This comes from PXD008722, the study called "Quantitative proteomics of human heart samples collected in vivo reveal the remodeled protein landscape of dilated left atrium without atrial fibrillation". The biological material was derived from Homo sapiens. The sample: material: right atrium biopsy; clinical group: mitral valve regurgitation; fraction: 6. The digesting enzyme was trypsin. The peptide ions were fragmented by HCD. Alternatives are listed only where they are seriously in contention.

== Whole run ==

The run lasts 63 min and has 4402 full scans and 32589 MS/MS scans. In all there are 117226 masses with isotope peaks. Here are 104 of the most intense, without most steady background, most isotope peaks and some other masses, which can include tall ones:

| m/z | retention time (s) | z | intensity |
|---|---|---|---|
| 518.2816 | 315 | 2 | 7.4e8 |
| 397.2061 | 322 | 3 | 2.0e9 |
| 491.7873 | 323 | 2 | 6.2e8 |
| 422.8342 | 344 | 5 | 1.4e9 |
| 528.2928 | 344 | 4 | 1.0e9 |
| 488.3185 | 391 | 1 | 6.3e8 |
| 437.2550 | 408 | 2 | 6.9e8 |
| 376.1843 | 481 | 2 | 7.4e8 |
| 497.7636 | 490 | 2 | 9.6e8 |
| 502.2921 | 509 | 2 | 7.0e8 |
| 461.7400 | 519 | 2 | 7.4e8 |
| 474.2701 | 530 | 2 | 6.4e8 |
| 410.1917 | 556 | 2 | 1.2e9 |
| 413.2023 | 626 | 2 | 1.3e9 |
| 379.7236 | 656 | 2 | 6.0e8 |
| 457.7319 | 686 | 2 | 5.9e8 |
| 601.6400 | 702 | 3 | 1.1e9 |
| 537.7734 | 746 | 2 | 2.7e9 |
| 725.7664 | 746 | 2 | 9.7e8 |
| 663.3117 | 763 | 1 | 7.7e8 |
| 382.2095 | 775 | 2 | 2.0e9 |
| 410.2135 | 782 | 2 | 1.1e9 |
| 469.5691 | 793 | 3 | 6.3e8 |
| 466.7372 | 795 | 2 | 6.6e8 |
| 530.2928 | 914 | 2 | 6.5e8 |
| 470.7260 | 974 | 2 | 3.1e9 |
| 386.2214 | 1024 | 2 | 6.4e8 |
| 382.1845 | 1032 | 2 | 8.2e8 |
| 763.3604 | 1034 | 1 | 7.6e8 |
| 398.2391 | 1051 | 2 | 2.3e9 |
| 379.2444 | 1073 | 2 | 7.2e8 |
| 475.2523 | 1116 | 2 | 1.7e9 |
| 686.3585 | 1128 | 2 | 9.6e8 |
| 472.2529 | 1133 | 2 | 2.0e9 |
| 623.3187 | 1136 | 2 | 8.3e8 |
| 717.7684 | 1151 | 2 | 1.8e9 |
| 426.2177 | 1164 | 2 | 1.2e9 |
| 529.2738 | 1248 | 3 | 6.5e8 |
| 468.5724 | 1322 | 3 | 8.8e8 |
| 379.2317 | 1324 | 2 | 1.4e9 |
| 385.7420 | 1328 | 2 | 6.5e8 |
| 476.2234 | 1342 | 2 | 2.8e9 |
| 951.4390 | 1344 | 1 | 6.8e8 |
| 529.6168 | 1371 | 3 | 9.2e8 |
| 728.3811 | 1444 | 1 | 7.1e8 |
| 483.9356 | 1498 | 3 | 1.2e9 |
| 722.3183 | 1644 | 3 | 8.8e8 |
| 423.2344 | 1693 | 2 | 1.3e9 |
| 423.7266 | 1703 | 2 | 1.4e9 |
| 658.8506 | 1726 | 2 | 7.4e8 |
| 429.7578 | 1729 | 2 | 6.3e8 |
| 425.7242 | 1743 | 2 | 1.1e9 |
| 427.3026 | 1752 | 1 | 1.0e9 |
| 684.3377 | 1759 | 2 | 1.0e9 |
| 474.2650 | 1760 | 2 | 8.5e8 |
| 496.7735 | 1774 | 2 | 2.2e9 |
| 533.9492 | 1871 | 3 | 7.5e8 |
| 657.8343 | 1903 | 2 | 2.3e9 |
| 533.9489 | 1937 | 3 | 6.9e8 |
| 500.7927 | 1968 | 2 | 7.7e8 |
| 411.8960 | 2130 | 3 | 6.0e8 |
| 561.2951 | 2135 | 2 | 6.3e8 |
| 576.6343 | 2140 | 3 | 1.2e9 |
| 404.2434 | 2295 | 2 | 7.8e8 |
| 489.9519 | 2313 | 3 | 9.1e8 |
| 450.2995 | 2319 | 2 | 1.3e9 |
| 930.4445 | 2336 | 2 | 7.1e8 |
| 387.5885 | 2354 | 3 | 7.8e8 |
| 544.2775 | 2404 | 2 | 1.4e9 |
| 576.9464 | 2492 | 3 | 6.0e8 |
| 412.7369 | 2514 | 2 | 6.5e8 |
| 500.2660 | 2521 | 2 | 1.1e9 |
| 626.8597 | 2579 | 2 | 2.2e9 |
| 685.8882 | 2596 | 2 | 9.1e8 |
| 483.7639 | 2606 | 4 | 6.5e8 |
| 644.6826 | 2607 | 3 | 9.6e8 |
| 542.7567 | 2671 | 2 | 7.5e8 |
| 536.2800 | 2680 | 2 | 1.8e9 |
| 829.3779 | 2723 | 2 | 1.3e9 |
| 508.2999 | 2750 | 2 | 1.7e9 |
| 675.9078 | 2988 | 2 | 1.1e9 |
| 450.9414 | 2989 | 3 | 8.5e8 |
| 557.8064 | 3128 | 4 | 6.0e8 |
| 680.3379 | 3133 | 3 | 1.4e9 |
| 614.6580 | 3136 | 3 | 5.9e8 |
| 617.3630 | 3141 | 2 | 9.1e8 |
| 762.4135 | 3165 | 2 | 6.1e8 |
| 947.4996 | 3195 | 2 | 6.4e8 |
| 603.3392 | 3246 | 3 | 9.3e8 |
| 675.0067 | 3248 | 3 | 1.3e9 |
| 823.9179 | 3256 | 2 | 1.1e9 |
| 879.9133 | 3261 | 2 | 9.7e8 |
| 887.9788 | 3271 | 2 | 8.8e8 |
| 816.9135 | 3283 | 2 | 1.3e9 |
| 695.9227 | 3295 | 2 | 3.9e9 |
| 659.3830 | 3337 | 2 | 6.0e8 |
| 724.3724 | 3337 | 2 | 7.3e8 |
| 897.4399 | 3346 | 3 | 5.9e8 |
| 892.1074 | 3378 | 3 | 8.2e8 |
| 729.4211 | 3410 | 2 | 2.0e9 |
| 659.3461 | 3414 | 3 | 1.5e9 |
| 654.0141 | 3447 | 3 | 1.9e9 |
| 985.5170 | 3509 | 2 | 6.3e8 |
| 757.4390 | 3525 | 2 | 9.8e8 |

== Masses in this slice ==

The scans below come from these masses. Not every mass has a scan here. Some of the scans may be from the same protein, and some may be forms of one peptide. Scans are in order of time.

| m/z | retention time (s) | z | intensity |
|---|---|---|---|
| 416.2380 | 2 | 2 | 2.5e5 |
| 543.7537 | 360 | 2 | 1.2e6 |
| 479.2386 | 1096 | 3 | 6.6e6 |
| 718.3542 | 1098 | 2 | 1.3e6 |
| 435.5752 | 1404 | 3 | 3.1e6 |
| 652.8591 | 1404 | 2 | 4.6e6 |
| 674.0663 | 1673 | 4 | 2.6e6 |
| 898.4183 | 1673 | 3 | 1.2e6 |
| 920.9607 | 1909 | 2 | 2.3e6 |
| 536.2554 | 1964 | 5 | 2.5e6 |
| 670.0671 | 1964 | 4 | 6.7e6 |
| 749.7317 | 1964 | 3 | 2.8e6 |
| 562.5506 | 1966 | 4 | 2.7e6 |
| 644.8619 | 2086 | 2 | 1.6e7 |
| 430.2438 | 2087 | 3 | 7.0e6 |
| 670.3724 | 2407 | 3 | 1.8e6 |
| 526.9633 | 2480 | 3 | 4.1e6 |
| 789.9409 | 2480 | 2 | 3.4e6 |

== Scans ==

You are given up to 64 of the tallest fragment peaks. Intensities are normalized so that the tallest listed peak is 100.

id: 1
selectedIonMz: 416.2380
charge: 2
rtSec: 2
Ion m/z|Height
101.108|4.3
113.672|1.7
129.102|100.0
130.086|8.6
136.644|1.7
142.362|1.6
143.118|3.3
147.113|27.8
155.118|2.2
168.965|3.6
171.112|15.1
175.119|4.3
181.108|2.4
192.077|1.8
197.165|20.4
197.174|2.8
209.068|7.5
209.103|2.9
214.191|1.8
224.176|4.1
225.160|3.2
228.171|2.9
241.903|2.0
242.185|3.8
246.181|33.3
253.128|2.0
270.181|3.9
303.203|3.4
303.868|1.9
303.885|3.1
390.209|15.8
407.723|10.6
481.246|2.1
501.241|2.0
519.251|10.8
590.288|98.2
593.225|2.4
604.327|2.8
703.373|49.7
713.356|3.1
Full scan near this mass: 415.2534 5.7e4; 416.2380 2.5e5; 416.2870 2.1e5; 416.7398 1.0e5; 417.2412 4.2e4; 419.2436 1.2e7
Top hit: KIAEAGSR (99%)
Protein: Catenin alpha-1 (CTNNA1, P35221) (or a close relative)
Marked peaks: 101.108 a1, 175.119 y1, 214.191 a2, 224.176 b2-18, 225.160 b2-17, 242.185 b2, 390.209 y4, 407.723 precursor-17^2+, 501.241 y5-18, 519.251 y5, 590.288 y6, 703.373 y7

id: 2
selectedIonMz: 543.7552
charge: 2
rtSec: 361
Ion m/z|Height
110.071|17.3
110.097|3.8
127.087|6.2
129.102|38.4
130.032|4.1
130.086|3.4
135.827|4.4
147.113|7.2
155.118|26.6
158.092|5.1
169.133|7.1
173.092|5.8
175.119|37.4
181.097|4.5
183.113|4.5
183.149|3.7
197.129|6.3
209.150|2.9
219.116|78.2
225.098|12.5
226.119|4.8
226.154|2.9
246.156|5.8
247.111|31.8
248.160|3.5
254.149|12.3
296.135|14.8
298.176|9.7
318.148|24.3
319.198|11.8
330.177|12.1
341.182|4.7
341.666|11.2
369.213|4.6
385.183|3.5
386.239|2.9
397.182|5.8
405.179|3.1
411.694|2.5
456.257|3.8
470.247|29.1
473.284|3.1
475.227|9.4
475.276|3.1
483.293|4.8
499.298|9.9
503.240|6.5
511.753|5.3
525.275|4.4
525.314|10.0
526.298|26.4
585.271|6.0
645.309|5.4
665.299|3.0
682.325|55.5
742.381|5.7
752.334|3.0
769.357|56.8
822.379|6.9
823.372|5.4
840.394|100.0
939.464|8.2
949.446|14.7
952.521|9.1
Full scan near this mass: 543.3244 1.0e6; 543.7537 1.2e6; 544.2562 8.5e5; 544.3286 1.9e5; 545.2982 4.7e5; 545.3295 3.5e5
Top hit: M[Oxidation]VASPDSHAR (99%)
Protein: Alpha-sarcoglycan (SGCA, Q16586)
Marked peaks: 110.071 imm H, 158.092 y1-17, 175.119 y1, 183.113 b2-64, 219.116 a2, 225.098 internal SH, 246.156 y2, 247.111 b2, 254.149 b3-64, 296.135 internal SHA, 318.148 b3, 341.182 b4-64, 341.666 y6^2+, 385.183 y7^2+, 405.179 b4, 411.694 y8-18^2+, 470.247 y4, 511.753 precursor-64^2+, 585.271 y5, 665.299 y6-17, 682.325 y6, 752.334 y7-17, 769.357 y7, 822.379 y8-18, 823.372 y8-17, 840.394 y8, 939.464 y9

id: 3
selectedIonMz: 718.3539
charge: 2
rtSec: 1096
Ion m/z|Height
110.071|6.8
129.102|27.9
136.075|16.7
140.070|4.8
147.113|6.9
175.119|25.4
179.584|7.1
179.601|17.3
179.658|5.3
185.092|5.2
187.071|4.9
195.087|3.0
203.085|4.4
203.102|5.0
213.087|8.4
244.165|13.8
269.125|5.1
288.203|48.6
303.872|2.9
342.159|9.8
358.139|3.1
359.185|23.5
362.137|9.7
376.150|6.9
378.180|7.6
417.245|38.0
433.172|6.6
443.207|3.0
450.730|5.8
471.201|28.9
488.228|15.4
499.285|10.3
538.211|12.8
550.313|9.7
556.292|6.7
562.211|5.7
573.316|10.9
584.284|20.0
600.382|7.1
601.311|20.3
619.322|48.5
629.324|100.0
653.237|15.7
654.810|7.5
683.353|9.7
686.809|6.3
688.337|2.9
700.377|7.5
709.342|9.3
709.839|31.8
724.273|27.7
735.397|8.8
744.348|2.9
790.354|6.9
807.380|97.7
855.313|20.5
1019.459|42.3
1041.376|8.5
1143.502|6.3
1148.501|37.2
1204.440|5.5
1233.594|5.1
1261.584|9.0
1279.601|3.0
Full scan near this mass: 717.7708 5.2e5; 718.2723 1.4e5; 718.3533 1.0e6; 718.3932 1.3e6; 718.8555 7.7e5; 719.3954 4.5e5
Top hit: KFMERDPDELR (99%)
Protein: Ubiquitin carboxyl-terminal hydrolase isozyme L3 (UCHL3, P15374)
Marked peaks: 175.119 y1, 185.092 internal DP-28, 213.087 internal DP, 288.203 y2, 417.245 y3, 450.730 y7^2+, 629.324 y5, 709.342 precursor-18^2+, 709.839 precursor-17^2+, 744.348 y6, 790.354 b6-17, 807.380 b6, 1019.459 b8, 1143.502 y9-17, 1148.501 b9, 1233.594 a10, 1261.584 b10

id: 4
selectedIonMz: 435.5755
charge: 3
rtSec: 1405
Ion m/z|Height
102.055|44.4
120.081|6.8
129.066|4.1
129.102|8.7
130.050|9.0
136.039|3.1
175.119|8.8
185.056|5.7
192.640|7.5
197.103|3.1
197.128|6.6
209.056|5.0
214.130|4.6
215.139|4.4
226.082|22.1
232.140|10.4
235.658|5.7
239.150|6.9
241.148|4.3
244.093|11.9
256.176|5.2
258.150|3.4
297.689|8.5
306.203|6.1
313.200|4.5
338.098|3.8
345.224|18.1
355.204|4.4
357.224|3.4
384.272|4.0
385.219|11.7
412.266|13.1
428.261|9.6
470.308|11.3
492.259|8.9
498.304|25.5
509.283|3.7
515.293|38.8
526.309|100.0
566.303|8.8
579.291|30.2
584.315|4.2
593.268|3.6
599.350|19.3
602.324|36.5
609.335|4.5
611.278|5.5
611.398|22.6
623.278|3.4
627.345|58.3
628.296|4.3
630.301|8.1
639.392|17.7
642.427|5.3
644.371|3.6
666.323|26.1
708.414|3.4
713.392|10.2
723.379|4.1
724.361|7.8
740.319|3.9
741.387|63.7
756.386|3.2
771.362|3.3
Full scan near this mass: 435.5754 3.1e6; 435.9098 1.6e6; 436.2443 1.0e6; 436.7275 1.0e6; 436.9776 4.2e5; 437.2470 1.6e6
Top hit: GRVVNISSM[Oxidation]LGR (99%)
Protein: D-beta-hydroxybutyrate dehydrogenase, mitochondrial (BDH1, Q02338)
Marked peaks: 175.119 y1, 197.103 b2-17, 214.130 b2, 232.140 y2, 313.200 b3, 345.224 y3, 355.204 b7-17^2+, 384.272 a4, 412.266 b4, 428.261 y4-64, 492.259 y4, 509.283 b5-17, 515.293 y5-64, 526.309 b5, 579.291 y5, 602.324 y6-64, 611.398 a6, 639.392 b6, 666.323 y6, 708.414 b7-18

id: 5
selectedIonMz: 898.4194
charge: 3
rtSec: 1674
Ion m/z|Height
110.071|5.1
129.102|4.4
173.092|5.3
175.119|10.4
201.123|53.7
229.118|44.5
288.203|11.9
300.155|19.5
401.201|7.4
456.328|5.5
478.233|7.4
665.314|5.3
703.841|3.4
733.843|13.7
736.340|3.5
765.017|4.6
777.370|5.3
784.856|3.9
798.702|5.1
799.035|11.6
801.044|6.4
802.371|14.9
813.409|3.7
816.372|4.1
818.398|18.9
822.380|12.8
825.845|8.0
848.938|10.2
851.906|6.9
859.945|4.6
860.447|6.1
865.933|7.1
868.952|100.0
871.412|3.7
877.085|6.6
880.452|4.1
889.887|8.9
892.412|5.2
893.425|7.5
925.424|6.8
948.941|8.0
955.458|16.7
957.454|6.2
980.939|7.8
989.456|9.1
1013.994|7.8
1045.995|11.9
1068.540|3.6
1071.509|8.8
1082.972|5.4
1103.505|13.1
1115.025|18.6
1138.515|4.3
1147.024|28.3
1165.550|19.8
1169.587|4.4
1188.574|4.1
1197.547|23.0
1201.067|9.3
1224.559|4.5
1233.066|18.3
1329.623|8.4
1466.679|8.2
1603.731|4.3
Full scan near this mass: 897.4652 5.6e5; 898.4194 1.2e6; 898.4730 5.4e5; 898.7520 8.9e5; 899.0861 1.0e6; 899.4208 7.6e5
Top hit: DLATSDIQM[Oxidation]VHHC[Carbamidomethyl]TIHGNTEELR (99%)
Protein: Alpha-sarcoglycan (SGCA, Q16586)
Marked peaks: 110.071 imm H, 173.092 internal AT, 175.119 y1, 201.123 a2, 229.118 b2, 288.203 y2, 300.155 b3, 401.201 b4, 478.233 y8^2+, 665.314 y11^2+, 733.843 y12^2+, 798.702 y20^3+, 799.035 y20^3+ M+1, 802.371 y13^2+, 818.398 y7, 822.380 y21^3+, 851.906 y14^2+, 877.085 precursor-64^3+, 892.412 precursor-18^3+, 893.425 y15-64^2+, 925.424 y15^2+, 955.458 y8, 957.454 y16-64^2+, 980.939 y16-17^2+, 989.456 y16^2+, 1013.994 y17-64^2+, 1045.995 y17^2+, 1068.540 y9, 1071.509 y18-64^2+, 1103.505 y18^2+, 1115.025 y19-64^2+, 1138.515 y19-17^2+, 1147.024 y19^2+, 1165.550 y20-64^2+, 1169.587 y10, 1197.547 y20^2+, 1201.067 y21-64^2+, 1224.559 y21-17^2+, 1233.066 y21^2+, 1329.623 y11, 1466.679 y12, 1603.731 y13

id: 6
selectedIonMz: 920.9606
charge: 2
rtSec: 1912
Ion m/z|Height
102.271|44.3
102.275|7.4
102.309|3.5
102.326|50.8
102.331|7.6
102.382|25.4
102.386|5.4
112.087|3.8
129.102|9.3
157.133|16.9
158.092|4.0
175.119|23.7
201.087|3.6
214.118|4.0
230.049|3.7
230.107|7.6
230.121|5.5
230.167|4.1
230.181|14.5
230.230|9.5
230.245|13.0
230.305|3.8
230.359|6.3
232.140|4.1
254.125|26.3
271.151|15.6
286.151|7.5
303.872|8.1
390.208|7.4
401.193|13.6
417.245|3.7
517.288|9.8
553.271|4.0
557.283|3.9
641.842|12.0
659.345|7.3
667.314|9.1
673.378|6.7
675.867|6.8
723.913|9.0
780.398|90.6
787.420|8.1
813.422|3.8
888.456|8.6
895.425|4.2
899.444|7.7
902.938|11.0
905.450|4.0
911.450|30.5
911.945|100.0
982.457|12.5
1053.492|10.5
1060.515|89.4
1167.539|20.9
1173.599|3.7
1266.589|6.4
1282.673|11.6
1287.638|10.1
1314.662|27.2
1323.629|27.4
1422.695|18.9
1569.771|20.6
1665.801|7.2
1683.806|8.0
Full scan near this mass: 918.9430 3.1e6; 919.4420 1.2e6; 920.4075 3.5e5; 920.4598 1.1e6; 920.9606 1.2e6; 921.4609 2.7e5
Top hit: NRFVGVNASDINYSAGR with an M+1 precursor (99%)
Protein: Prostaglandin reductase 3 (PTGR3, Q8N4Q0)
Marked peaks: 112.087 imm R-17, 158.092 y1-17, 175.119 y1, 214.118 internal VN, 232.140 y2, 254.125 b2-17, 271.151 b2, 286.151 y3-17, 390.208 y4, 401.193 b3-17, 517.288 b4, 553.271 y5, 557.283 b5-17, 667.314 y6, 673.378 b6, 780.398 y7, 787.420 b7, 895.425 y8, 911.450 precursor-18^2+, 911.945 precursor-17^2+, 982.457 y9, 1053.492 y10, 1060.515 b10, 1167.539 y11, 1173.599 b11, 1287.638 b12, 1323.629 y13, 1422.695 y14, 1569.771 y15, 1665.801 b16

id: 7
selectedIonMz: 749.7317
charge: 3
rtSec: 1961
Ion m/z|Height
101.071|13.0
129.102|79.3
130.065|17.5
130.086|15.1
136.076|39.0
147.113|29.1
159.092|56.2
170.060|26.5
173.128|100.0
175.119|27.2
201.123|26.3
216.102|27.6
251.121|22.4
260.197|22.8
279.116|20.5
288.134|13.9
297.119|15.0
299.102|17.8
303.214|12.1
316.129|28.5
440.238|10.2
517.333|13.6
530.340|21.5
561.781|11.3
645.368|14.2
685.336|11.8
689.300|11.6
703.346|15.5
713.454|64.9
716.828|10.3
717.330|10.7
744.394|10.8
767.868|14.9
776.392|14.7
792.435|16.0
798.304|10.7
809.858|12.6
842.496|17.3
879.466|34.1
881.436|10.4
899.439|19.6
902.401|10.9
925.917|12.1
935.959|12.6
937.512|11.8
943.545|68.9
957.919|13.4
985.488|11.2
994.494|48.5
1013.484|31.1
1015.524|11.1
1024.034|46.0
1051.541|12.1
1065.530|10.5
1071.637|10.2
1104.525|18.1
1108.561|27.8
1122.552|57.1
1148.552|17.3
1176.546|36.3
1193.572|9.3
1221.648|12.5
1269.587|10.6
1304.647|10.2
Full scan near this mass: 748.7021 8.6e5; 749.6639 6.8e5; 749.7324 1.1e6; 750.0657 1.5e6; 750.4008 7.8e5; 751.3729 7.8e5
Top hit: SLGC[Carbamidomethyl]DRPINYKTEPVGTVLK (99%)
Protein: Prostaglandin reductase 3 (PTGR3, Q8N4Q0)
Marked peaks: 129.102 y1-18, 130.086 y1-17, 136.076 imm Y, 147.113 y1, 173.128 a2, 201.123 b2, 260.197 y2, 517.333 y5, 689.300 b6, 703.346 b12^2+, 713.454 y7, 767.868 b13^2+, 842.496 y8, 881.436 b8-18, 899.439 b8, 935.959 b17-18^2+, 943.545 y9, 985.488 b18-18^2+, 994.494 b18^2+, 1013.484 b9, 1015.524 y18-17^2+, 1024.034 y18^2+, 1071.637 y10, 1148.552 a10, 1176.546 b10, 1304.647 b11

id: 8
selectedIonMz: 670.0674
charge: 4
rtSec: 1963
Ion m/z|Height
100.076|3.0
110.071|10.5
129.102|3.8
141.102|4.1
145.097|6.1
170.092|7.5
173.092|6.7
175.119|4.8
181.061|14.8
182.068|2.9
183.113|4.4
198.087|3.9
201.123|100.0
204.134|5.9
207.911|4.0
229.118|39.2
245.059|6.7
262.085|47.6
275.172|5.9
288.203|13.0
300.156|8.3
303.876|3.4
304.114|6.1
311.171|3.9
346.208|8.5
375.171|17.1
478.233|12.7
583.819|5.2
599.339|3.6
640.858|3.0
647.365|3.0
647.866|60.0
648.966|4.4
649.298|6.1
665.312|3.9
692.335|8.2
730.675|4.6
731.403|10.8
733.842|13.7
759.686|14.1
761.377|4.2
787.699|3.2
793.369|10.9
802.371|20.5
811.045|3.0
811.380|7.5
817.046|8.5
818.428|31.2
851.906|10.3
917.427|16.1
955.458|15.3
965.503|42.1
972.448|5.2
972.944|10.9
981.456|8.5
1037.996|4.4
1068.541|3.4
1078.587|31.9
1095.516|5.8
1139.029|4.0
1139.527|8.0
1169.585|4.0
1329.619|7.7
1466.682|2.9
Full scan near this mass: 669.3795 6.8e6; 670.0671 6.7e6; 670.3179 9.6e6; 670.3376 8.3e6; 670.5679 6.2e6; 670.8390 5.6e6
Compared with scan 5, the neutral mass is about 16.00 Da lighter. Recurring here: scan 5's y9, y10, y11, y11^2+, y12, y12^2+, y13^2+ and y14^2+. Moved by the same mass, divided by the ion's charge: that scan's y15^2+ to 917.427, y16^2+ to 981.456, y17^2+ to 1037.996, y18^2+ to 1095.516, y19^2+ to 1139.029.
Top hit: DLATSDIQMVHHC[Carbamidomethyl]TIHGNTEELR (99%)
Protein: Alpha-sarcoglycan (SGCA, Q16586)
Marked peaks: 110.071 imm H, 145.097 internal AT-28, 173.092 internal AT, 175.119 y1, 201.123 a2, 229.118 b2, 262.085 internal C[Carbamidomethyl]T, 288.203 y2, 300.156 b3, 304.114 internal TSD, 375.171 internal C[Carbamidomethyl]TI, 478.233 y8^2+, 665.312 y11^2+, 692.335 y17^3+, 730.675 y18^3+, 733.842 y12^2+, 759.686 y19^3+, 761.377 y6, 793.369 y20^3+, 802.371 y13^2+, 817.046 y21^3+, 851.906 y14^2+, 917.427 y15^2+, 955.458 y8, 972.448 y16-18^2+, 972.944 y16-17^2+, 981.456 y16^2+, 1037.996 y17^2+, 1068.541 y9, 1095.516 y18^2+, 1139.029 y19^2+, 1139.527 y19^2+ M+1, 1169.585 y10, 1329.619 y11, 1466.682 y12

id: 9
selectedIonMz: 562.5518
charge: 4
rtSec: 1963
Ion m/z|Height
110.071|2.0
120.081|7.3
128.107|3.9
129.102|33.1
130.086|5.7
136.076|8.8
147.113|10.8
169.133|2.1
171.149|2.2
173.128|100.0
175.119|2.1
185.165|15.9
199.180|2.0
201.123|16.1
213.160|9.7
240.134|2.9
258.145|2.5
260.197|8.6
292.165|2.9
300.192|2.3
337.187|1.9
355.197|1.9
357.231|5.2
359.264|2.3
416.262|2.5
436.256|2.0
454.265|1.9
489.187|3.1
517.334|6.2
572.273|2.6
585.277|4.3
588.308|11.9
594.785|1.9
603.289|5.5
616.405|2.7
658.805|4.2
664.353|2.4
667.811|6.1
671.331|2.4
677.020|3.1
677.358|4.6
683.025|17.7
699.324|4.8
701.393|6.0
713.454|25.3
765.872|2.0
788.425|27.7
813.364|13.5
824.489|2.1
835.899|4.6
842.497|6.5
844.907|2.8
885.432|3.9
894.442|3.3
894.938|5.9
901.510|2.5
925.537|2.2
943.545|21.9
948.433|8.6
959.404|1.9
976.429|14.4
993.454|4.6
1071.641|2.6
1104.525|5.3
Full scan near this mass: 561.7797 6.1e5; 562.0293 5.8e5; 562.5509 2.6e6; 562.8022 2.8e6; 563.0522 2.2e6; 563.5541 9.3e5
Same neutral mass as scan 7, in a different charge state and at about the same time. The peaks in common include that scan's b2, y1, y2, y5, y7, y8, y9 and y10.
Top hit: SLGC[Carbamidomethyl]DRPINYKTEPVGTVLK (99%)
Protein: Prostaglandin reductase 3 (PTGR3, Q8N4Q0)
Marked peaks: 129.102 y1-18, 130.086 y1-17, 136.076 imm Y, 147.113 y1, 173.128 a2, 185.165 internal VL-28, 201.123 b2, 213.160 internal VL, 240.134 b3-18, 258.145 b3, 260.197 y2, 292.165 internal YK, 300.192 y6-17^2+, 355.197 internal PVGT, 357.231 y7^2+, 359.264 y3, 454.265 internal PVGTV, 489.187 internal GC[Carbamidomethyl]DR, 517.334 y5, 616.405 y6, 683.025 y18^3+, 713.454 y7, 824.489 y8-18, 842.497 y8, 885.432 b16-18^2+, 894.442 b16^2+, 894.938 b16^2+ M+1, 925.537 y9-18, 943.545 y9, 1071.641 y10

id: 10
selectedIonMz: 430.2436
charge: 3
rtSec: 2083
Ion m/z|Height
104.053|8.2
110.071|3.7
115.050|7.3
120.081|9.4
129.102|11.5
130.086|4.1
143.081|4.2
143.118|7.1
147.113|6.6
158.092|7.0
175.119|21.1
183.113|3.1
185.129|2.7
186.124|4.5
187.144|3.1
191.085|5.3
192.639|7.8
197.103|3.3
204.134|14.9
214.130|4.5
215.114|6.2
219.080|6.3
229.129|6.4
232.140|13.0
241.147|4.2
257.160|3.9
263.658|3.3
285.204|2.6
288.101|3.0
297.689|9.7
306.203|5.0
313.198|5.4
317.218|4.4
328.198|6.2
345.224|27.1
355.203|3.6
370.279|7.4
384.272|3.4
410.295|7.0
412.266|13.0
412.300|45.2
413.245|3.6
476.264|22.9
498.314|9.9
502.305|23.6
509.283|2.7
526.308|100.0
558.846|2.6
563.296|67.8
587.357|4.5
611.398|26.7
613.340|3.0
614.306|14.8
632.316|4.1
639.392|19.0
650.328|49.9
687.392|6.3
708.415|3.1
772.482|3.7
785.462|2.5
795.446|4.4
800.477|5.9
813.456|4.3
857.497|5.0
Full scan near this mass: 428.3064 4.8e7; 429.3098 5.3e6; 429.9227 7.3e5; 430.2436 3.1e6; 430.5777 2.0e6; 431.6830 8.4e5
Compared with scan 4, this peptide measures about 16.00 Da lighter. Shared peaks include scan 4's b2, b3, b4, b5, b6, y1, y2 and y3. Moved by the same mass: that scan's y4 to 476.264, y5 to 563.296, y6 to 650.328.
Top hit: GRVVNISSMLGR (99%)
Protein: D-beta-hydroxybutyrate dehydrogenase, mitochondrial (BDH1, Q02338)
Marked peaks: 104.053 imm M, 158.092 y1-17, 175.119 y1, 191.085 internal SM-28, 197.103 b2-17, 214.130 b2, 215.114 y2-17, 219.080 internal SM, 232.140 y2, 263.658 b5^2+, 285.204 a3, 313.198 b3, 328.198 y3-17, 345.224 y3, 355.203 b7-17^2+, 384.272 a4, 412.266 b4, 476.264 y4, 498.314 a5, 509.283 b5-17, 526.308 b5, 563.296 y5, 611.398 a6, 632.316 y6-18, 639.392 b6, 650.328 y6, 708.415 b7-18, 785.462 a8, 795.446 b8-18, 813.456 b8

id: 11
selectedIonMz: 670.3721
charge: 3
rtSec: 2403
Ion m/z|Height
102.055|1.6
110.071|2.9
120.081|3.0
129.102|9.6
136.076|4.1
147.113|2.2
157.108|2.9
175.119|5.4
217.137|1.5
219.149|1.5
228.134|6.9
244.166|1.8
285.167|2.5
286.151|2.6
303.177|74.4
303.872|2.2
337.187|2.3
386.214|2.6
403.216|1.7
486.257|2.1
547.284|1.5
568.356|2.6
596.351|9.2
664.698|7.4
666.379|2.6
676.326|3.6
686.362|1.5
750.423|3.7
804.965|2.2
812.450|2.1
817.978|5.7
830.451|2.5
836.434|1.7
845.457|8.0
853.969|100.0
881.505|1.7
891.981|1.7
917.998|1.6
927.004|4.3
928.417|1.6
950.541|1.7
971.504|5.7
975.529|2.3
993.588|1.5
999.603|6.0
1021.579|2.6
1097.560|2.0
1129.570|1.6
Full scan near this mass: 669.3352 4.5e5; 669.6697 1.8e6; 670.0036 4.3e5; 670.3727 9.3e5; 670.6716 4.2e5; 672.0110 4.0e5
Top hit: RASAPLPGLSAPGRLFDQR (99%)
Protein: Heat shock protein beta-6 (HSPB6, O14558)
Marked peaks: 120.081 imm F, 157.108 y1-18, 175.119 y1, 285.167 y2-18, 286.151 y2-17, 303.177 y2, 386.214 b4, 486.257 y8-17^2+, 568.356 a6, 596.351 b6, 664.698 precursor-17^3+, 666.379 b14^2+, 686.362 internal PGRLFD, 750.423 b8, 812.450 y15^2+, 845.457 b17-17^2+, 853.969 b17^2+, 917.998 b18^2+, 927.004 y18^2+, 950.541 b10, 971.504 y8-17, 993.588 a11, 1021.579 b11, 1129.570 y10-17

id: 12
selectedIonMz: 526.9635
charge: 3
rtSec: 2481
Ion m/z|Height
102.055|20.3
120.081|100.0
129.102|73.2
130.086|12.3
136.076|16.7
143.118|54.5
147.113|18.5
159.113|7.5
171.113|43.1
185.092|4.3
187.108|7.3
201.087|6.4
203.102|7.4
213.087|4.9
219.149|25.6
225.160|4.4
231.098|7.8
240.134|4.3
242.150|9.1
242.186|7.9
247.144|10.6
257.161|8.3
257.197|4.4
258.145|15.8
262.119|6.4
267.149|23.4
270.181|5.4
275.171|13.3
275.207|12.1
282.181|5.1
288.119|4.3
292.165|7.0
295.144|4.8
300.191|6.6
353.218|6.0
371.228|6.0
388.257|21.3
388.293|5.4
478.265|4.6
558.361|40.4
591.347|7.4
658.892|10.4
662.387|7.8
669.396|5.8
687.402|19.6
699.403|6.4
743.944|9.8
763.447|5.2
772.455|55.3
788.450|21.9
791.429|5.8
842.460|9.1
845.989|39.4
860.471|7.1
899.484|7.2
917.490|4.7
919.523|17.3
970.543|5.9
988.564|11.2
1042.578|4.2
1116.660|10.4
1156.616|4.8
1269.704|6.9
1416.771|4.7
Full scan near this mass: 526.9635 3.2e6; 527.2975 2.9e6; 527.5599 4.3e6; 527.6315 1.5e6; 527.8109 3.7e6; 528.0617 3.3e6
Top hit: YKSVLAETEGILQK (99%)
Protein: Kinectin (KTN1, Q86UP2)
Marked peaks: 102.055 imm E, 129.102 y1-18, 130.086 y1-17, 136.076 imm Y, 147.113 y1, 257.161 y2-18, 258.145 y2-17, 275.171 y2, 282.181 internal SVL-18, 288.119 internal TEG, 292.165 b2, 300.191 internal SVL, 371.228 y3-17, 388.257 y3, 478.265 b4, 558.361 y5, 591.347 b5, 662.387 b6, 669.396 y6-18, 687.402 y6, 699.403 y13-18^2+, 788.450 y7, 791.429 b7, 899.484 y8-18, 917.490 y8, 1269.704 y12-18

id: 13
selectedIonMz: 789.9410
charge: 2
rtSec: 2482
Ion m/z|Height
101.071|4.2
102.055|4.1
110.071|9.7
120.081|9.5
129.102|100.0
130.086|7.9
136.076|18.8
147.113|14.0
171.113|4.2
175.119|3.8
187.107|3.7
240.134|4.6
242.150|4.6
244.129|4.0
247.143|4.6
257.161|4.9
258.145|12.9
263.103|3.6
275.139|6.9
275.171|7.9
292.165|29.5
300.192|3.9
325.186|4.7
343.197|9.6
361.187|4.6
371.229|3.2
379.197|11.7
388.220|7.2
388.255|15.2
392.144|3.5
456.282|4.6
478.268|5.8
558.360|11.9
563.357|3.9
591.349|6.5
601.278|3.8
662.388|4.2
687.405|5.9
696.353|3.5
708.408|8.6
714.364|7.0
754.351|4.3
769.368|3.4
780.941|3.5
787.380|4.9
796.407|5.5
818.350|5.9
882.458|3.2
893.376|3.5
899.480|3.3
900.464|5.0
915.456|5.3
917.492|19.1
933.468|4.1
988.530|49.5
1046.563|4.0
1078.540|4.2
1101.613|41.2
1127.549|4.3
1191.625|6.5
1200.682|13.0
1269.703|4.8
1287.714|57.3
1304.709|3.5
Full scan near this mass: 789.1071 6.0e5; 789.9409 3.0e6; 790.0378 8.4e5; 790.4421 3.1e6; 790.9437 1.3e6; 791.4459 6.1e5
Same neutral mass as scan 12, in a different charge state and at about the same time. The peaks in common include that scan's b5, b6, y1, y2, y3, y5, y6 and y8.
Top hit: YKSVLAETEGILQK (99%)
Protein: Kinectin (KTN1, Q86UP2)
Marked peaks: 101.071 imm Q, 102.055 imm E, 129.102 y1-18, 130.086 y1-17, 136.076 imm Y, 147.113 y1, 171.113 internal GI, 187.107 internal SV, 242.150 internal LQ, 257.161 y2-18, 258.145 y2-17, 275.139 b2-17, 275.171 y2, 292.165 b2, 300.192 internal SVL, 361.187 b3-18, 371.229 y3-17, 379.197 b3, 388.255 y3, 478.268 b4, 558.360 y5, 563.357 a5, 591.349 b5, 662.388 b6, 687.405 y6, 708.408 y13^2+, 780.941 precursor-18^2+, 899.480 y8-18, 900.464 y8-17, 917.492 y8, 988.530 y9, 1078.540 b10, 1101.613 y10, 1191.625 b11, 1200.682 y11, 1269.703 y12-18, 1287.714 y12, 1304.709 b12

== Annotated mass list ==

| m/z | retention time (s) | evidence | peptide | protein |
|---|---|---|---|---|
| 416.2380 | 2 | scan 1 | KIAEAGSR | CTNNA1 (or a close relative) |
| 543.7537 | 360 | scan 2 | M[Oxidation]VASPDSHAR | SGCA |
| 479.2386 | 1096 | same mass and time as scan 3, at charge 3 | KFMERDPDELR | UCHL3 |
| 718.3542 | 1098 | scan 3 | KFMERDPDELR | UCHL3 |
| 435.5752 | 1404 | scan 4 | GRVVNISSM[Oxidation]LGR | BDH1 |
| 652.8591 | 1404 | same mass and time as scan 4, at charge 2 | GRVVNISSM[Oxidation]LGR | BDH1 |
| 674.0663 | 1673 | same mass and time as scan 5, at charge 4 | DLATSDIQM[Oxidation]VHHC[Carbamidomethyl]TIHGNTEELR | SGCA |
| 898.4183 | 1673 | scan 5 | DLATSDIQM[Oxidation]VHHC[Carbamidomethyl]TIHGNTEELR | SGCA |
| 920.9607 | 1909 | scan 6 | NRFVGVNASDINYSAGR with an M+1 precursor | PTGR3 |
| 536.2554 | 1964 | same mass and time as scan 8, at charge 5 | DLATSDIQMVHHC[Carbamidomethyl]TIHGNTEELR | SGCA |
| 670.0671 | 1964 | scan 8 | DLATSDIQMVHHC[Carbamidomethyl]TIHGNTEELR | SGCA |
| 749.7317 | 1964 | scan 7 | SLGC[Carbamidomethyl]DRPINYKTEPVGTVLK | PTGR3 |
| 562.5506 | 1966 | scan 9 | SLGC[Carbamidomethyl]DRPINYKTEPVGTVLK | PTGR3 |
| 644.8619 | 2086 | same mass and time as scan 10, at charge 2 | GRVVNISSMLGR | BDH1 |
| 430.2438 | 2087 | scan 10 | GRVVNISSMLGR | BDH1 |
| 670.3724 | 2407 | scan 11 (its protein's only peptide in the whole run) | RASAPLPGLSAPGRLFDQR | HSPB6 (rests on one peptide) |
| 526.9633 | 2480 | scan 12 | YKSVLAETEGILQK | KTN1 |
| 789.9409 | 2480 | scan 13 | YKSVLAETEGILQK | KTN1 |

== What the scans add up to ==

- Scans 2, 5 and 8: 2 peptides of Alpha-sarcoglycan (SGCA, Q16586). These scans cover residues 212-221 and 323-345 of its 387 residues.
- Scans 6, 7 and 9: 2 peptides of Prostaglandin reductase 3 (PTGR3, Q8N4Q0). These scans cover residues 69-85 and 215-234 of its 377 residues.